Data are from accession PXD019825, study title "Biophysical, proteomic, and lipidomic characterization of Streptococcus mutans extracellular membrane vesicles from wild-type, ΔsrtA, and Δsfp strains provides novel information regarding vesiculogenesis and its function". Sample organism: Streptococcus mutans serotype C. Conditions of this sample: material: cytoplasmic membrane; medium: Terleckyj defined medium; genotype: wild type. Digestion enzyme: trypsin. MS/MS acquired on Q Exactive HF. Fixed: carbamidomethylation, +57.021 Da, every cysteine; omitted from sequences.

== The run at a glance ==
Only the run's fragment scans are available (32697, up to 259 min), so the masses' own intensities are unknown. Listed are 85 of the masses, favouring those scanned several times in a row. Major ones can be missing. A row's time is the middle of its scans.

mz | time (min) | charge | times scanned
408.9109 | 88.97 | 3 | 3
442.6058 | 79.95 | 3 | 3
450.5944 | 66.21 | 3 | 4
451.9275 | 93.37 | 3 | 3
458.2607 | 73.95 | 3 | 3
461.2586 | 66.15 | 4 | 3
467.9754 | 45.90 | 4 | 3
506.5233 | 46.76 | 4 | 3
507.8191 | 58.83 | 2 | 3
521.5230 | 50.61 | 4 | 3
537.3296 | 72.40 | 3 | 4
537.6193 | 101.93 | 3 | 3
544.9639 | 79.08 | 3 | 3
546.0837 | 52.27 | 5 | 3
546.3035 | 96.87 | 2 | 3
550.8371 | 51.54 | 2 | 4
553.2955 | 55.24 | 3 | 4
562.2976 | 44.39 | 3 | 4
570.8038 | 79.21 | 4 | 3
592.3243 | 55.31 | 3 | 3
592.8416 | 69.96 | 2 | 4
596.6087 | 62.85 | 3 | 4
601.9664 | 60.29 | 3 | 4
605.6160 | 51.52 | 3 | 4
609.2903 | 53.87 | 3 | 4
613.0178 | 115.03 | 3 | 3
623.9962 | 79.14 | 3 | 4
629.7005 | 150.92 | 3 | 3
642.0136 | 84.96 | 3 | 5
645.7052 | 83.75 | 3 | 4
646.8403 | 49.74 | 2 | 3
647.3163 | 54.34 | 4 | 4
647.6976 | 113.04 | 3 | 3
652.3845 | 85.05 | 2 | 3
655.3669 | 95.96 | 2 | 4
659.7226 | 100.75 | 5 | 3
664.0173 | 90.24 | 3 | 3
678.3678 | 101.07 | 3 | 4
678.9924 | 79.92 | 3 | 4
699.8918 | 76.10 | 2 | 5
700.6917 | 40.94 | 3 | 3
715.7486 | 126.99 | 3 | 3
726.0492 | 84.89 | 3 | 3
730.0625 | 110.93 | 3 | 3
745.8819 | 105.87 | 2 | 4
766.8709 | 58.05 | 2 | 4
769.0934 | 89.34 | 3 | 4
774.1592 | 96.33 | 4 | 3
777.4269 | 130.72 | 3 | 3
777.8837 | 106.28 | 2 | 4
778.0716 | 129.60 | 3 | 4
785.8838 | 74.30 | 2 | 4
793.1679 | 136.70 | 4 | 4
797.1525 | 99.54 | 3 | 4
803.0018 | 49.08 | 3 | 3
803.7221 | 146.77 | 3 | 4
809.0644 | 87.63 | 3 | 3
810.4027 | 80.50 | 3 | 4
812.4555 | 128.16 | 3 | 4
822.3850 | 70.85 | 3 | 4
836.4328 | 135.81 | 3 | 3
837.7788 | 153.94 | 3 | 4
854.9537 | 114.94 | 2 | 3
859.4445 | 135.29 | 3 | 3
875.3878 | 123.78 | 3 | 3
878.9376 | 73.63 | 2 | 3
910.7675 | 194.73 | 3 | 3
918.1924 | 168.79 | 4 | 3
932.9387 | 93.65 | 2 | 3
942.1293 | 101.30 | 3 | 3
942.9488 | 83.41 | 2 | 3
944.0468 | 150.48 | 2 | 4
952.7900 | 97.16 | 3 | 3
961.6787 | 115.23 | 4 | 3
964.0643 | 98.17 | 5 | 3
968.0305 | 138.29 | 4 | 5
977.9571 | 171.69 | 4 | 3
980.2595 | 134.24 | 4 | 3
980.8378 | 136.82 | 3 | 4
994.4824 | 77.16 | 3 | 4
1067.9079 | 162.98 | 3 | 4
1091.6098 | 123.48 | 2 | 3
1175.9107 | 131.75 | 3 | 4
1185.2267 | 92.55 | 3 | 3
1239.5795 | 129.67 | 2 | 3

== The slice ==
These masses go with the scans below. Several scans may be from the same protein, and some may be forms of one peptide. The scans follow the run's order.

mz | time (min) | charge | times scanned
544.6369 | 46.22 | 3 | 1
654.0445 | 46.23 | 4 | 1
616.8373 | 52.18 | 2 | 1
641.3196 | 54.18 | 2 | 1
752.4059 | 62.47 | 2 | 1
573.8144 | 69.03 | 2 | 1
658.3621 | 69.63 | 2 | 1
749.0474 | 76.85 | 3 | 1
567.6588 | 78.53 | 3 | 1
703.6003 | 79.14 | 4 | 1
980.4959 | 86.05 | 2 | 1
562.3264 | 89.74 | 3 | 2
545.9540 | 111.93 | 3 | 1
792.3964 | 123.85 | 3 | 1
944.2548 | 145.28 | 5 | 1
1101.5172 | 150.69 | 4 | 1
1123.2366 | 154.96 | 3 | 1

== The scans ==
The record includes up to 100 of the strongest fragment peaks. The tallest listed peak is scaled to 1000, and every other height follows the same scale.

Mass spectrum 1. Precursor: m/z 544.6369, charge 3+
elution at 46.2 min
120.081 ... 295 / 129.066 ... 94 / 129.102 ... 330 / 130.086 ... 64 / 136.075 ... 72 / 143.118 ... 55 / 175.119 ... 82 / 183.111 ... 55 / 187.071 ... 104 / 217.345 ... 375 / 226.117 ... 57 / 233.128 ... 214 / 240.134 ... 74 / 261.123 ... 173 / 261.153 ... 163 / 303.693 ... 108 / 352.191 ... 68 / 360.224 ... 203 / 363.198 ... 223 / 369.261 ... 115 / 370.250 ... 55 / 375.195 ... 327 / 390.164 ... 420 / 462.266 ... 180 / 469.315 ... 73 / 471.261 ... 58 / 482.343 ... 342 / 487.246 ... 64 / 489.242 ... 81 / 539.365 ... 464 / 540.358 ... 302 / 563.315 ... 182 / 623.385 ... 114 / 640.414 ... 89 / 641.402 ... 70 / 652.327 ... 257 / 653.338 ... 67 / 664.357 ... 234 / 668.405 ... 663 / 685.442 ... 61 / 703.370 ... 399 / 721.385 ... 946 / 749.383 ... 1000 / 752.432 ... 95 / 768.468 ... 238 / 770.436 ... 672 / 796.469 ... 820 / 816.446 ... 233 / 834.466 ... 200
Marked peaks: b2-H2O++ 120.08, y1-H2O 129.10, y1-NH3 130.09, Imm-Y 136.08, b2-NH3 240.13, y2 261.15, y3 360.22, b3 370.25, y6++ 375.20, internal PYE 390.16, b4 469.32, y4-H2O 471.26, y8-H2O++ 487.25, b5 540.36, b10-H2O++ 563.32, b6-H2O 623.39, b6 641.40, y5 652.33, y6 749.38, b7-H2O 752.43, b7 770.44
Likeliest peptide: KQIVATEIPYEVNK
Certainty: firm, 99%
Source protein: DNA topoisomerase 4 subunit A (parC, Q8DTW6)

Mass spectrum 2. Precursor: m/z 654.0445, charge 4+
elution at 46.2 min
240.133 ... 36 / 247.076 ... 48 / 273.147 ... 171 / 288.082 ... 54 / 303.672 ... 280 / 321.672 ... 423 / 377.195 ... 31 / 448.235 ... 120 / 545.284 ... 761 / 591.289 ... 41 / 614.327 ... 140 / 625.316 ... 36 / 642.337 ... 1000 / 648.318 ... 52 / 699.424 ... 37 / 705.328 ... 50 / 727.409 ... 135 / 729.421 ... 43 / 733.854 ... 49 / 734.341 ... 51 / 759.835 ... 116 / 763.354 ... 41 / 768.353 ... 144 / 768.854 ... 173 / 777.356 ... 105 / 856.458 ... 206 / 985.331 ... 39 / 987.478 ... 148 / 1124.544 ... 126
Marked peaks: internal PAA 240.13, internal MD 247.08, y5++ 273.15, internal DGD 288.08, y6++ 321.67, y3 377.20, y4 448.24, y5 545.28, b10++ 591.29, b5 614.33, y6-NH3 625.32, y6 642.34, b11++ 648.32, b12++ 705.33, b6 727.41, b13++ 733.85, b14-H2O++ 768.35, b14-NH3++ 768.85, b14++ 777.36, b7 856.46, b8 987.48, b9 1124.54
Likeliest peptide: NRETLIEMHGNNGSMDGDPPAAMR
Certainty: firm, 99%
Source protein: DNA topoisomerase 4 subunit A (parC, Q8DTW6)

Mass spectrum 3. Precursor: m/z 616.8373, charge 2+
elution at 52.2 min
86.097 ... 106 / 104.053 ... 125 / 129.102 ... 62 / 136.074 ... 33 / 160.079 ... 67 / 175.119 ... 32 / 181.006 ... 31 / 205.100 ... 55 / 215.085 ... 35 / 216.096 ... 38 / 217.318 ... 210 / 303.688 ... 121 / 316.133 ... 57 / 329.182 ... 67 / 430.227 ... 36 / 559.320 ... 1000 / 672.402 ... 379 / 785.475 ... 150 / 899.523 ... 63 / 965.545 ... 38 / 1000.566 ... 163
Marked peaks: Imm-L/I 86.10, Imm-M 104.05, y1 175.12, a2 205.10, b2-H2O 215.09, internal TN 216.10, b3-H2O 316.13, internal TNL 329.18, internal TTNL 430.23, y5 559.32, y6 672.40, y7 785.48, y8 899.52, y9 1000.57
Likeliest peptide: MTTNLIPVTSR
Certainty: firm, 99%
Source protein: DNA topoisomerase 4 subunit A (parC, Q8DTW6)

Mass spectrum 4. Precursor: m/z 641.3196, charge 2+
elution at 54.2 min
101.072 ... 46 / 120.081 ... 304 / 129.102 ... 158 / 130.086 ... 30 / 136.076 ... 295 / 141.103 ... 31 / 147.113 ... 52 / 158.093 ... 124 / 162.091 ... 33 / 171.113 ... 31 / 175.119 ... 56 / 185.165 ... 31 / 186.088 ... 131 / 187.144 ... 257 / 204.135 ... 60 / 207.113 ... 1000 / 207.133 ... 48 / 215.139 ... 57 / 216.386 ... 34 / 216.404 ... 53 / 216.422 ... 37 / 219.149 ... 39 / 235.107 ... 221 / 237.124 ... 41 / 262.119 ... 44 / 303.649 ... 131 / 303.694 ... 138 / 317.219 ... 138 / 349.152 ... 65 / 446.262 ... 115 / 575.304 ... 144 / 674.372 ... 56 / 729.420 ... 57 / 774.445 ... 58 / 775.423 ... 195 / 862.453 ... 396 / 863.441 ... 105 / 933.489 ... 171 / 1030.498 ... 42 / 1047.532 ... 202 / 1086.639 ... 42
Marked peaks: Imm-F 120.08, y1-H2O 129.10, y1-NH3 130.09, y1 147.11, internal NA-CO 158.09, internal LG 171.11, internal NA 186.09, y2 204.14, a2 207.11, b2 235.11, internal FN 262.12, y3 317.22, b3 349.15, y4 446.26, y5 575.30, y6 674.37, y7 775.42, y8 862.45, y9 933.49, y10-NH3 1030.50, y10 1047.53
Likeliest peptide: SFNASTVEELGK
Certainty: firm, 99%
Source protein: DNA topoisomerase 4 subunit A (parC, Q8DTW6)

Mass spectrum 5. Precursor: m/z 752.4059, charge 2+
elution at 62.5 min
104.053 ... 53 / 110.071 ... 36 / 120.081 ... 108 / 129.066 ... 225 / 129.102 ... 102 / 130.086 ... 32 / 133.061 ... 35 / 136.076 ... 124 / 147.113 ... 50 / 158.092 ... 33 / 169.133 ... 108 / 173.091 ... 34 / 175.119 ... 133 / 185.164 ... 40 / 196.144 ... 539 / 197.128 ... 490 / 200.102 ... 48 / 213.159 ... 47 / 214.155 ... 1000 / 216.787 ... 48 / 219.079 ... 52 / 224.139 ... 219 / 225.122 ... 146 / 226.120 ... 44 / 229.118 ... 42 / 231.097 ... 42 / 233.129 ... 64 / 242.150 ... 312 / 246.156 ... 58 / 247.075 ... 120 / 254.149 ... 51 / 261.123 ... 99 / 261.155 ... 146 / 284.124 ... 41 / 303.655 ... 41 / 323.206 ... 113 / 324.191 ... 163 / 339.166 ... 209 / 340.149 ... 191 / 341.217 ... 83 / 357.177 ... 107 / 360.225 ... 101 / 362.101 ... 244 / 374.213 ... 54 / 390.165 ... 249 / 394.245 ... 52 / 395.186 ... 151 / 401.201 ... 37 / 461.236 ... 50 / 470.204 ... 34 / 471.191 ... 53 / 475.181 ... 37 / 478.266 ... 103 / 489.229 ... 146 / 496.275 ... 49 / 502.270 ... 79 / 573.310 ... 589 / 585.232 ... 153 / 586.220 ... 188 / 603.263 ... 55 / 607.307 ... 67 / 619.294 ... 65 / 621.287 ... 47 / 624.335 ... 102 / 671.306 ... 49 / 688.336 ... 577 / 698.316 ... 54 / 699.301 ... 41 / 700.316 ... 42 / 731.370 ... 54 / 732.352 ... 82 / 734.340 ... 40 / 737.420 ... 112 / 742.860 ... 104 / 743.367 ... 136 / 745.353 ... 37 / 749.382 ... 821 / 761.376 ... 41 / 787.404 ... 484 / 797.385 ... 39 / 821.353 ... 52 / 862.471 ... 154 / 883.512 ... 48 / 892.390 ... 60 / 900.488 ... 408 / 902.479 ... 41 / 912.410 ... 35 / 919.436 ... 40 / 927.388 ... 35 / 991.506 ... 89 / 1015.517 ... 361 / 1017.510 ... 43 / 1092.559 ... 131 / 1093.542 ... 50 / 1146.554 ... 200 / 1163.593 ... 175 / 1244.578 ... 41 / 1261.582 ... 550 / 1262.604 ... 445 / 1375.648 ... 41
Against scan 1, the neutral mass is about 128.09 Da lighter. The peaks in common include scan 1's y2, y3 and y6. Moved by the same mass: that scan's b4 to 341.22 (b3 here).
Marked peaks: y1-H2O 129.10, y1-NH3 130.09, Imm-Y 136.08, y1 147.11, a2 214.16, b2-H2O 224.14, b2-NH3 225.12, b2 242.15, y2 261.16, b3-H2O 323.21, b3-NH3 324.19, b3 341.22, y3 360.23, internal PYE 390.17, b4-H2O 394.25, internal VATE 401.20, b5-NH3 496.28, b6-H2O 624.34, y6-H2O 731.37, y6-NH3 732.35, b7-H2O 737.42, y6 749.38, y7 862.47, y8 991.51, y9 1092.56, y10 1163.59
Likeliest peptide: QIVATEIPYEVNK
Certainty: firm, 99%
Source protein: DNA topoisomerase 4 subunit A (parC, Q8DTW6)
Probably co-isolated: QIDMDLVDAQQAR, 2+, precursor 751.87. Ions: y1 175.12, y2 246.16, b3 357.18, y3 374.21, y4 502.27, y5 573.31, y6 688.34, y7 787.40, y8 900.49, y9 1015.52, y10 1146.55, y11 1261.58

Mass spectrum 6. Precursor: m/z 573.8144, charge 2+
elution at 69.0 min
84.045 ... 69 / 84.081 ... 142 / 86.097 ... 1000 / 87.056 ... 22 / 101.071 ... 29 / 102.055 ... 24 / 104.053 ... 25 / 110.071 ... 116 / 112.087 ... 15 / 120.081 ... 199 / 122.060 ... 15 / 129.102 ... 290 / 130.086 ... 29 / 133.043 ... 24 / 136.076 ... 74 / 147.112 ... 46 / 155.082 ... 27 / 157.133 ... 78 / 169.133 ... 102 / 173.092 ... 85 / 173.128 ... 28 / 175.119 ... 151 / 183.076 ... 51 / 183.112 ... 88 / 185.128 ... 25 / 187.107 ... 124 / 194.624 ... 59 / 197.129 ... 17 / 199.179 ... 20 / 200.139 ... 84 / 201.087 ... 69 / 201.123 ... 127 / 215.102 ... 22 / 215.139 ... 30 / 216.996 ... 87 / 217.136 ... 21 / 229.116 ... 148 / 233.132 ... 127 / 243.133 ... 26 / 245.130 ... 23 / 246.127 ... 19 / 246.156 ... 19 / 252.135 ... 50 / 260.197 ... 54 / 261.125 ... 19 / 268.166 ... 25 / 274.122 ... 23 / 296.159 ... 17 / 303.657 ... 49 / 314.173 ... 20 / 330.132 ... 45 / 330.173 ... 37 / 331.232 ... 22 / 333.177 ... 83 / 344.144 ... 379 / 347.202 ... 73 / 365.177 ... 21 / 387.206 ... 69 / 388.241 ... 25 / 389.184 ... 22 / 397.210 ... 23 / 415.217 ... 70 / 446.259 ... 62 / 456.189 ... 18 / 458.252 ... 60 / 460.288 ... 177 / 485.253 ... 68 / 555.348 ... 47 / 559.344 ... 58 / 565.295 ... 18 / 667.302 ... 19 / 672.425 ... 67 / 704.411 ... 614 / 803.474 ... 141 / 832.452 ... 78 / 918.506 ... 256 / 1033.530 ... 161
Marked peaks: Imm-L/I 86.10, Imm-M 104.05, Imm-R-NH3 112.09, internal TA-H2O 155.08, internal TA 173.09, y1 175.12, internal DV-CO 187.11, internal IT-H2O 197.13, a2 201.12, internal DV 215.10, internal IT 215.14, internal ML-CO 217.14, b2 229.12, internal ML 245.13, y2 246.16, y3-NH3 330.17, b3 344.14, y3 347.20, y4 460.29, p-NH3++ 565.30, y6 704.41, y7 803.47, y8 918.51, y9 1033.53
Likeliest peptide: LDDVMLITAR
Certainty: firm, 99%
Source protein: DNA topoisomerase 4 subunit A (parC, Q8DTW6)

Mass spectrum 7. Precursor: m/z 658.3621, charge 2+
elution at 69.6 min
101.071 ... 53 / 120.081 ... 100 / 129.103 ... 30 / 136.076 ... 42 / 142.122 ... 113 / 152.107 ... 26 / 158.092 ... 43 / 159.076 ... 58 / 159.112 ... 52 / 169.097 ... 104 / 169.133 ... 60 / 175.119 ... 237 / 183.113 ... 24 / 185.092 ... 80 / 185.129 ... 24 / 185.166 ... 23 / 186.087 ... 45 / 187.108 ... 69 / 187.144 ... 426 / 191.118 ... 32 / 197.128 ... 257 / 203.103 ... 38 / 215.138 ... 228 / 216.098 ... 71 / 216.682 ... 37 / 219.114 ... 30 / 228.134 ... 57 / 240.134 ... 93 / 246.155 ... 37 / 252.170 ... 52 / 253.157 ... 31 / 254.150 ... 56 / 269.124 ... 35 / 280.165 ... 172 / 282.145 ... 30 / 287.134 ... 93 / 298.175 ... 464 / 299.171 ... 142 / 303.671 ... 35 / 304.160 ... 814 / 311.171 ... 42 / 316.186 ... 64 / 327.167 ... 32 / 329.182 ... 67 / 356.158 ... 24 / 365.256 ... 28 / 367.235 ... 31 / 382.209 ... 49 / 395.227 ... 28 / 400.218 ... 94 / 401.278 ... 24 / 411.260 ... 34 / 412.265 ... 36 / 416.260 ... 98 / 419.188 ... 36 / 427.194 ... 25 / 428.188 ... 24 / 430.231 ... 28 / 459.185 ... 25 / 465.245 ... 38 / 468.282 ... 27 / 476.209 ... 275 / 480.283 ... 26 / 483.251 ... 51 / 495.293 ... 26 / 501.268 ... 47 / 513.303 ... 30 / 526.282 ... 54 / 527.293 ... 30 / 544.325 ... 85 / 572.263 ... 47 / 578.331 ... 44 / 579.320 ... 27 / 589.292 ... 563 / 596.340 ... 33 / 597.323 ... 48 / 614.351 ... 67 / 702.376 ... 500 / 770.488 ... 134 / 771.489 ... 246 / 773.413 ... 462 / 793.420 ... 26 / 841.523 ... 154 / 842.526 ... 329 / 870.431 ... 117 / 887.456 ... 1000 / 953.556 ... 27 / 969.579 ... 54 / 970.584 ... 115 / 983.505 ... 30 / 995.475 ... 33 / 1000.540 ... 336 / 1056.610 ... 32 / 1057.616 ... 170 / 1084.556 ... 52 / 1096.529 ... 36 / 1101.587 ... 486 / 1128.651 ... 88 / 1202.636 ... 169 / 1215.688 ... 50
Marked peaks: y1-NH3 158.09, y1 175.12, internal TT-H2O 185.09, internal AI 185.13, internal NA 186.09, a2 187.14, b2-H2O 197.13, internal TT 203.10, b2 215.14, internal LN 228.13, y2-NH3 287.13, b3-H2O 298.18, internal LNA 299.17, y2 304.16, internal TLN-H2O 311.17, b3 316.19, internal TLN 329.18, internal TLNA 400.22, b4-H2O 411.26, y3 419.19, internal TTLN 430.23, y4-NH3 459.19, y4 476.21, b5-NH3 526.28, y5-NH3 572.26, y5 589.29, b6-H2O 596.34, b6-NH3 597.32, b6 614.35, y6 702.38, y7 773.41, y8-NH3 870.43, y8 887.46, y9-NH3 983.51, y9 1000.54, y10-NH3 1084.56, y10 1101.59, y11 1202.64
Likeliest peptide: ITTLNAIIGDER
Certainty: firm, 99%
Source protein: DNA topoisomerase 4 subunit A (parC, Q8DTW6)
Probably co-isolated: VSASQAILQGLAR, 2+, precursor 657.38. Ions: b2 187.11, y2 246.16, y4 416.26, y7 770.49, y8 841.52, y9 969.58, y10 1056.61

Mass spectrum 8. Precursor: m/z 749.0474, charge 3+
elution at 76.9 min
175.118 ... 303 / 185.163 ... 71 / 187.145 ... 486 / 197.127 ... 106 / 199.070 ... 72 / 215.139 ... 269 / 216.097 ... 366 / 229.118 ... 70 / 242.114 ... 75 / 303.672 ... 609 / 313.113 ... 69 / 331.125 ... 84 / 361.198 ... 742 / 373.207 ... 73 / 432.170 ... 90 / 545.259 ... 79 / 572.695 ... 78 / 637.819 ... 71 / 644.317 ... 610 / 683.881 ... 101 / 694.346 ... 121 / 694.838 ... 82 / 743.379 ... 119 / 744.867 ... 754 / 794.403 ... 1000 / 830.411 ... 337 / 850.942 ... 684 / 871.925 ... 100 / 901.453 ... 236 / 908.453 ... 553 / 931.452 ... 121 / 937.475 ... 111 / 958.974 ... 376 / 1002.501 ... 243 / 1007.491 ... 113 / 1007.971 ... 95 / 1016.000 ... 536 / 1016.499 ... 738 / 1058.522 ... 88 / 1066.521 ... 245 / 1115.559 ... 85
Marked peaks: y1 175.12, a2 187.15, b2-H2O 197.13, b2 215.14, internal TN 216.10, internal DI 229.12, internal NTD-H2O 313.11, internal NTD 331.13, internal TNTD 432.17, b5 545.26, y11++ 694.35, p-NH3+++ 743.38, y12++ 744.87, y13++ 794.40, y14++ 850.94, y15++ 908.45, y16++ 958.97, y17-NH3++ 1007.49, y17++ 1016.00, y17++ isotope 1016.50, y18++ 1066.52
Likeliest peptide: LTNTDIVTLENEEAELRER
Certainty: firm, 99%
Source protein: DNA topoisomerase 4 subunit A (parC, Q8DTW6)

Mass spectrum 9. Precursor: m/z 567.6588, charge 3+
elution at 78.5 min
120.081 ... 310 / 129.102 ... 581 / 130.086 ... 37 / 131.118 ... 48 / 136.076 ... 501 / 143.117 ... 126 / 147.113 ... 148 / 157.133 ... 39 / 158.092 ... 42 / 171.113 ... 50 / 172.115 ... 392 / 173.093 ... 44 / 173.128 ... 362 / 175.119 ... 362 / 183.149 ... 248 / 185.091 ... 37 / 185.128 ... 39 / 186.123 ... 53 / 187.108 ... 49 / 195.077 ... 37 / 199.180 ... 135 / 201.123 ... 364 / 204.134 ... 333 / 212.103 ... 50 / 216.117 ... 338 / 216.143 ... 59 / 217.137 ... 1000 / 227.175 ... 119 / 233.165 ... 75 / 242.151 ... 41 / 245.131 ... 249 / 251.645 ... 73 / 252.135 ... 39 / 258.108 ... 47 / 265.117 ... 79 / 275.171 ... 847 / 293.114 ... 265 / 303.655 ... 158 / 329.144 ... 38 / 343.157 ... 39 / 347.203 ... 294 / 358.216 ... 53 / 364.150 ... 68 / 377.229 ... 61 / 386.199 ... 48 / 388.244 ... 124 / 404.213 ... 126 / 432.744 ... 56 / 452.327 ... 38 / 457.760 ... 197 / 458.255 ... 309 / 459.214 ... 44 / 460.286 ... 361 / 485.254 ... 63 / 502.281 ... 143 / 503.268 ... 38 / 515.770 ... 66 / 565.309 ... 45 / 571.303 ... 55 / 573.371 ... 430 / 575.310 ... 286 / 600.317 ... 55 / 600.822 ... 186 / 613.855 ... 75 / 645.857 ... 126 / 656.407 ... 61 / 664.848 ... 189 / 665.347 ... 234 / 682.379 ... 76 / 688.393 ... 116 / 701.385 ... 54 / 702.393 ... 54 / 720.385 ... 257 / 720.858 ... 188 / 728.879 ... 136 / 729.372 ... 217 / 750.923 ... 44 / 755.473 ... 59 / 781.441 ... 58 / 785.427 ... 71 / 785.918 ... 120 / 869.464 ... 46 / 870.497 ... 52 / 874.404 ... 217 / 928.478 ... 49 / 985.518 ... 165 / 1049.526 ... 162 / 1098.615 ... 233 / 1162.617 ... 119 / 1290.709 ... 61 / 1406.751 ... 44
Compared with scan 6, this peptide measures about 554.34 Da heavier. The peaks in common include scan 6's y1, y3 and y4.
Marked peaks: y1-NH3 158.09, a2 173.13, y1 175.12, b2 201.12, y3 347.20, b8-H2O++ 432.74, y4 460.29, y5 573.37, y11-CH4SO++ 613.86, y11++ 645.86, y6-CH4SO 656.41, internal PIKLDD 682.38, y12++ 702.39, y13++ 750.92, y7-CH4SO 755.47, y14-H2O++ 785.43, y14-NH3++ 785.92, y8-CH4SO 870.50, y9 1049.53, y10-CH4SO 1098.62, y10 1162.62, y11 1290.71
Likeliest peptide: ISPIKLDDVM(ox)LITAR
Certainty: firm, 99%
Source protein: DNA topoisomerase 4 subunit A (parC, Q8DTW6)

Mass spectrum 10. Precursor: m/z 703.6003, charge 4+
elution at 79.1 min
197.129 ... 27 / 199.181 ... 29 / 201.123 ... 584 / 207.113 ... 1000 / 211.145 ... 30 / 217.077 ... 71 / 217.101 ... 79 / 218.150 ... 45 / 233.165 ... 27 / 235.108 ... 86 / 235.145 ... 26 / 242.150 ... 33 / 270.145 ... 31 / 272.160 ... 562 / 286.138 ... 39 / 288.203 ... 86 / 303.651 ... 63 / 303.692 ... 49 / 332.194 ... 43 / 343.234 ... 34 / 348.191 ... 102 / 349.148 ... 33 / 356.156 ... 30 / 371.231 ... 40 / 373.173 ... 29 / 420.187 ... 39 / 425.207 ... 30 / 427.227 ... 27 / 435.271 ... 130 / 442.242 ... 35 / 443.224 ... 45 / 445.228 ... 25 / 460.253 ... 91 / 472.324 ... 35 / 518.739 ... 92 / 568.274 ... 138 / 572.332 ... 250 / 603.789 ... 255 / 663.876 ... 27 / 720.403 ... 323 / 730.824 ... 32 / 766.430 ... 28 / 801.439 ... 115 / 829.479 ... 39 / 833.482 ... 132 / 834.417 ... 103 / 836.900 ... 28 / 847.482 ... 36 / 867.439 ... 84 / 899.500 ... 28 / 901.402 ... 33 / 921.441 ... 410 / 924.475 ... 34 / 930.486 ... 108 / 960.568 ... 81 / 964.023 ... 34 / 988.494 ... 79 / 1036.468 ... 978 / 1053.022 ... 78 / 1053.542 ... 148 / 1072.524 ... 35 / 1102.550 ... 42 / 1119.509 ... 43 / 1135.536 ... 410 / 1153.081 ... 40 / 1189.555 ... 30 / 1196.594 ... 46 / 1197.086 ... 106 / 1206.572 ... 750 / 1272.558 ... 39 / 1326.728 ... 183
Marked peaks: y2-NH3 201.12, a2 207.11, b2-H2O 217.10, y2 218.15, b2 235.11, y3 332.19, b3 349.15, b4 420.19, internal IQNA 427.23, y4-H2O 442.24, y4-NH3 443.22, y4 460.25, y6 720.40, y7 833.48, y15++ 867.44, y17++ 988.49, y18++ 1053.02, y19++ 1102.55, b11 1135.54, y20++ 1153.08, y21++ 1196.59, y21++ isotope 1197.09
Likeliest peptide: SFNASTVEELGKRDDDDVIFIQNAK
Certainty: firm, 99%
Source protein: DNA topoisomerase 4 subunit A (parC, Q8DTW6)

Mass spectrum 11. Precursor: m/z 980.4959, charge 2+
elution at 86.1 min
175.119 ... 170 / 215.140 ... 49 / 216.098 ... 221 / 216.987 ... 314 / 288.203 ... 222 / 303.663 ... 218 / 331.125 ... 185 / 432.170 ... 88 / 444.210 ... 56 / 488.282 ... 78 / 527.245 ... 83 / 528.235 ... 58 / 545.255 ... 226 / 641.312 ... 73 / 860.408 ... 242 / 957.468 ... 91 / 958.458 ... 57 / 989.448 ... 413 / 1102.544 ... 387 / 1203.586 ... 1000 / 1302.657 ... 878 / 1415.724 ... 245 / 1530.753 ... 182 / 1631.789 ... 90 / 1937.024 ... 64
Relative to scan 8, this peptide measures about 285.14 Da lighter. The peaks in common include that scan's b2, b5 and y1.
Marked peaks: y1 175.12, b2 215.14, internal TN 216.10, y2 288.20, internal NTD 331.13, internal TNTD 432.17, internal NTDI 444.21, y4 488.28, b5-H2O 527.25, b5-NH3 528.24, b5 545.26, b6-NH3 641.31, y7 860.41, y8 989.45, y9 1102.54, y10 1203.59, y11 1302.66, y12 1415.72, y13 1530.75, y14 1631.79
Likeliest peptide: LTNTDIVTLENEEAELR
Certainty: firm, 99%
Source protein: DNA topoisomerase 4 subunit A (parC, Q8DTW6)

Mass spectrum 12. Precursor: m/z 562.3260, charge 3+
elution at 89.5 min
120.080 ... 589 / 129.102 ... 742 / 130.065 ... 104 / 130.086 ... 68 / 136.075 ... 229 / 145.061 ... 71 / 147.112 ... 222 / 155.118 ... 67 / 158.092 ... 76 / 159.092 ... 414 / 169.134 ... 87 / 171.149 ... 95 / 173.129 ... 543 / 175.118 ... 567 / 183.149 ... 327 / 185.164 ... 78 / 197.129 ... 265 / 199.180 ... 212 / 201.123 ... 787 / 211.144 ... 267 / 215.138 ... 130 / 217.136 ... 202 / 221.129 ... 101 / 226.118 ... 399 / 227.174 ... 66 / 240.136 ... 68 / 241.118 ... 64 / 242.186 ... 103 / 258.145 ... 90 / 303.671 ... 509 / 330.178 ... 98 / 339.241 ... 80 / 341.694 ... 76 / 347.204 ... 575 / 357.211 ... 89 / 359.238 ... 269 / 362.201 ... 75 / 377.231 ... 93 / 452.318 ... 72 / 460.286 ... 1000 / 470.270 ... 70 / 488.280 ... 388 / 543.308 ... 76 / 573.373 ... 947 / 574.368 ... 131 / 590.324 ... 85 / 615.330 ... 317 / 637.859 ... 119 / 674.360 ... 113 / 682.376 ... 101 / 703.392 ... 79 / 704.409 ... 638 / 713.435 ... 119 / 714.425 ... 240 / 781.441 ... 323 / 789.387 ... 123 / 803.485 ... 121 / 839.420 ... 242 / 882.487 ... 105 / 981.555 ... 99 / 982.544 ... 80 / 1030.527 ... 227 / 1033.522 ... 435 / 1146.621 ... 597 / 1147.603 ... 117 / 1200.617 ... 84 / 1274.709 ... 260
Compared with scan 9, this peptide measures about 16.00 Da lighter. The peaks in common include that scan's b2, y1, y3, y4 and y5. Moved by the same mass, divided by the ion's charge: that scan's y9 to 1033.52, y10 to 1146.62, y11 to 1274.71, y11++ to 637.86.
Marked peaks: y1-NH3 158.09, a2 173.13, y1 175.12, internal PI-CO 183.15, internal IT-H2O 197.13, internal LI-CO 199.18, b2 201.12, internal PI 211.14, internal IT 215.14, internal LI 227.17, internal IK 242.19, y3-NH3 330.18, internal PIK 339.24, y3 347.20, internal KLD 357.21, y4 460.29, y5 573.37, y11++ 637.86, internal PIKLDD 682.38, y6 704.41, y7 803.49, b8 882.49, b9 981.56, y9 1033.52, y10 1146.62, y11 1274.71
Likeliest peptide: ISPIKLDDVMLITAR
Certainty: firm, 99%
Source protein: DNA topoisomerase 4 subunit A (parC, Q8DTW6)

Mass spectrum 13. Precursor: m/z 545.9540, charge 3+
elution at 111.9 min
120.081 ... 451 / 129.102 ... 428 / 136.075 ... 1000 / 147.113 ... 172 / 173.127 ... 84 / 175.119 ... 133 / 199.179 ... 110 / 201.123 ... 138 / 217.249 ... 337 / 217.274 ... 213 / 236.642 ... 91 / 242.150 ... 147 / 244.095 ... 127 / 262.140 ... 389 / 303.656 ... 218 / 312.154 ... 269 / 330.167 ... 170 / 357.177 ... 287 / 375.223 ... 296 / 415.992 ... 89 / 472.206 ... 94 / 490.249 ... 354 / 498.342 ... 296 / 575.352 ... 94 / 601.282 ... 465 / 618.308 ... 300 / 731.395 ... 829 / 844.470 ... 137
Marked peaks: y1-H2O 129.10, Imm-Y 136.08, y1 147.11, a2 173.13, b2 201.12, internal LQ 242.15, y2 262.14, b3-H2O 312.15, b3 330.17, internal LQD 357.18, y3 375.22, internal QDID 472.21, y4 490.25, y5-NH3 601.28, y5 618.31, y6 731.40, y7 844.47
Likeliest peptide: LSEIADYLLQDIDK
Certainty: firm, 99%
Source protein: DNA topoisomerase 4 subunit A (parC, Q8DTW6)

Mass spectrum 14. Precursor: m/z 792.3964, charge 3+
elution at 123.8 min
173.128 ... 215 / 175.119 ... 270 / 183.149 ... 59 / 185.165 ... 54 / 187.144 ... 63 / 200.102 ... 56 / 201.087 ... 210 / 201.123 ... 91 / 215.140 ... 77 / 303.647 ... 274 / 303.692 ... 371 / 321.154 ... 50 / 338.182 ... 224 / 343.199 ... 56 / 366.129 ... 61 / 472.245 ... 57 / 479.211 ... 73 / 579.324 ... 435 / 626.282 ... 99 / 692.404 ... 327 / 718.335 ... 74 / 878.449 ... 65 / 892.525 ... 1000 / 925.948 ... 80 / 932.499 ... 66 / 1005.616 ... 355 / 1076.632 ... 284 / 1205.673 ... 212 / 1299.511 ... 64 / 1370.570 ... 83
Marked peaks: a2 173.13, y1 175.12, internal TL-CO 187.14, internal QA 200.10, internal AE 201.09, b2 201.12, internal TL 215.14, y2-NH3 321.15, y2 338.18, internal TLQ 343.20, internal SYD 366.13, b4 479.21, y4 579.32, b5 626.28, y5 692.40, y7 892.53, y8 1005.62, y9 1076.63, y10 1205.67, b12 1370.57
Likeliest peptide: ISYDFSEEQAEAIVTLQLYR
Certainty: firm, 99%
Source protein: DNA topoisomerase 4 subunit A (parC, Q8DTW6)

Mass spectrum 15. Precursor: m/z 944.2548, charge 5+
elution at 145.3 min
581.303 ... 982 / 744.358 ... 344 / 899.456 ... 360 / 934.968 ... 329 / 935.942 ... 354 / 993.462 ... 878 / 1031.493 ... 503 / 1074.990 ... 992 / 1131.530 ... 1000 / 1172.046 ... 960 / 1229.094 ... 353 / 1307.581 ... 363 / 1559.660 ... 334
Marked peaks: y5 581.30, y6 744.36, b15++ 899.46, b16++ 934.97, y17++ 993.46, y9 1031.49, y18++ 1074.99, y19++ 1131.53, b20++ 1172.05, y11 1307.58, y13 1559.66
Likeliest peptide: WKEIGEHLSQNITNFATDEEILYVDLVDHFEEGTYYAATR
Certainty: good, 90%
Source protein: DNA topoisomerase 4 subunit A (parC, Q8DTW6)

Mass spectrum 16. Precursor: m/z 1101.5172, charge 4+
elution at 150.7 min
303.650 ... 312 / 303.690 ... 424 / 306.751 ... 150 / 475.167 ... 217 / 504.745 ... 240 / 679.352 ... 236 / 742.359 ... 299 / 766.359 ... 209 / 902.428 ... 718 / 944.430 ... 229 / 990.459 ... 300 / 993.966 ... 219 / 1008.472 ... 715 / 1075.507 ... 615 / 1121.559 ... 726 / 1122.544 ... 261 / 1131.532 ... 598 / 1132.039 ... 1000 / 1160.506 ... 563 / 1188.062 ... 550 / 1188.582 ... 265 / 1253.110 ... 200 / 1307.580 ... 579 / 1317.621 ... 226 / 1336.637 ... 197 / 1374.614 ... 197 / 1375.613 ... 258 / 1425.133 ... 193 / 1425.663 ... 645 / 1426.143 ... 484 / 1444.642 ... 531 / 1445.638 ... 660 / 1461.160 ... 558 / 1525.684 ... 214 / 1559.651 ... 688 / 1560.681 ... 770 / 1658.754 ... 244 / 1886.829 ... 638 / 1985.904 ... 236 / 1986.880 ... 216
Compared with scan 15, the neutral mass is about 314.20 Da lighter. The peaks in common include scan 15's y11, y13 and y19++. Shifted by that mass, divided by the ion's charge: scan 15's b15++ to 742.36 (b13++ here).
Marked peaks: b9++ 504.75, b6 679.35, b13++ 742.36, b7 766.36, y8 902.43, b9-H2O 990.46, b9 1008.47, b10 1121.56, y19-H2O++ 1122.54, y19++ 1131.53, y19++ isotope 1132.04, y10 1160.51, y20++ 1188.06, y11 1307.58, b12 1336.64, y23++ 1374.61, y24++ 1425.13, y12 1444.64, y12 isotope 1445.64, y26-NH3++ 1525.68, y13 1559.65, y14 1658.75, y16 1886.83, y17 1985.90
Likeliest peptide: EIGEHLSQNITNFATDEEILYVDLVDHFEEGTYYAATR
Certainty: good, 90%
Source protein: DNA topoisomerase 4 subunit A (parC, Q8DTW6)

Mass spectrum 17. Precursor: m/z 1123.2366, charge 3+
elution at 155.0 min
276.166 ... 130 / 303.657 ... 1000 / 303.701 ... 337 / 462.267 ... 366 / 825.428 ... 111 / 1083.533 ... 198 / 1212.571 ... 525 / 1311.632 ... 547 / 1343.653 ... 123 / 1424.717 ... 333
Marked peaks: y2 276.17, y4 462.27, y9 1083.53, y10 1212.57, y11 1311.63, b12 1343.65, y12 1424.72
Likeliest peptide: LSELQAETQTIEIDTASLIVEEETYVSVTR
Certainty: tentative, 60%
Close rivals: anything else [tentative, 40%]
Source protein: DNA topoisomerase 4 subunit A (parC, Q8DTW6), if the peptide is right

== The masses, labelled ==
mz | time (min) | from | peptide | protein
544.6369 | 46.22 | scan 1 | KQIVATEIPYEVNK | parC
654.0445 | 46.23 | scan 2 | NRETLIEMHGNNGSMDGDPPAAMR | parC
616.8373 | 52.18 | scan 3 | MTTNLIPVTSR | parC
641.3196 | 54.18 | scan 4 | SFNASTVEELGK | parC
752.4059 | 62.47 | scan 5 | QIVATEIPYEVNK | parC
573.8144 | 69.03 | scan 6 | LDDVMLITAR | parC
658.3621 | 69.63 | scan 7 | ITTLNAIIGDER | parC
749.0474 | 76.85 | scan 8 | LTNTDIVTLENEEAELRER | parC
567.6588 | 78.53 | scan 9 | ISPIKLDDVM(ox)LITAR | parC
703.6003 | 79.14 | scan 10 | SFNASTVEELGKRDDDDVIFIQNAK | parC
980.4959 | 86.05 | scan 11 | LTNTDIVTLENEEAELR | parC
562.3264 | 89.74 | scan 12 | ISPIKLDDVMLITAR | parC
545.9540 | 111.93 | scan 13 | LSEIADYLLQDIDK | parC
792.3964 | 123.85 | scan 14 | ISYDFSEEQAEAIVTLQLYR | parC
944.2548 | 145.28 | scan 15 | WKEIGEHLSQNITNFATDEEILYVDLVDHFEEGTYYAATR | parC
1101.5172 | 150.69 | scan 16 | EIGEHLSQNITNFATDEEILYVDLVDHFEEGTYYAATR | parC
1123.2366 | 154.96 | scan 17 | LSELQAETQTIEIDTASLIVEEETYVSVTR (uncertain) | parC, if the peptide is right

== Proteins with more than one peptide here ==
- Scans 1, 2, 3, 4, 5, 6, 7, 8, 9, 10, 11, 12, 13, 14, 15 and 16: 15 peptides of DNA topoisomerase 4 subunit A (parC, Q8DTW6). These scans cover residues 94-117, 123-136, 252-265, 407-457, 519-543, 570-609, 647-661 and 716-726 of its 818 residues. Scan 17 may belong here too.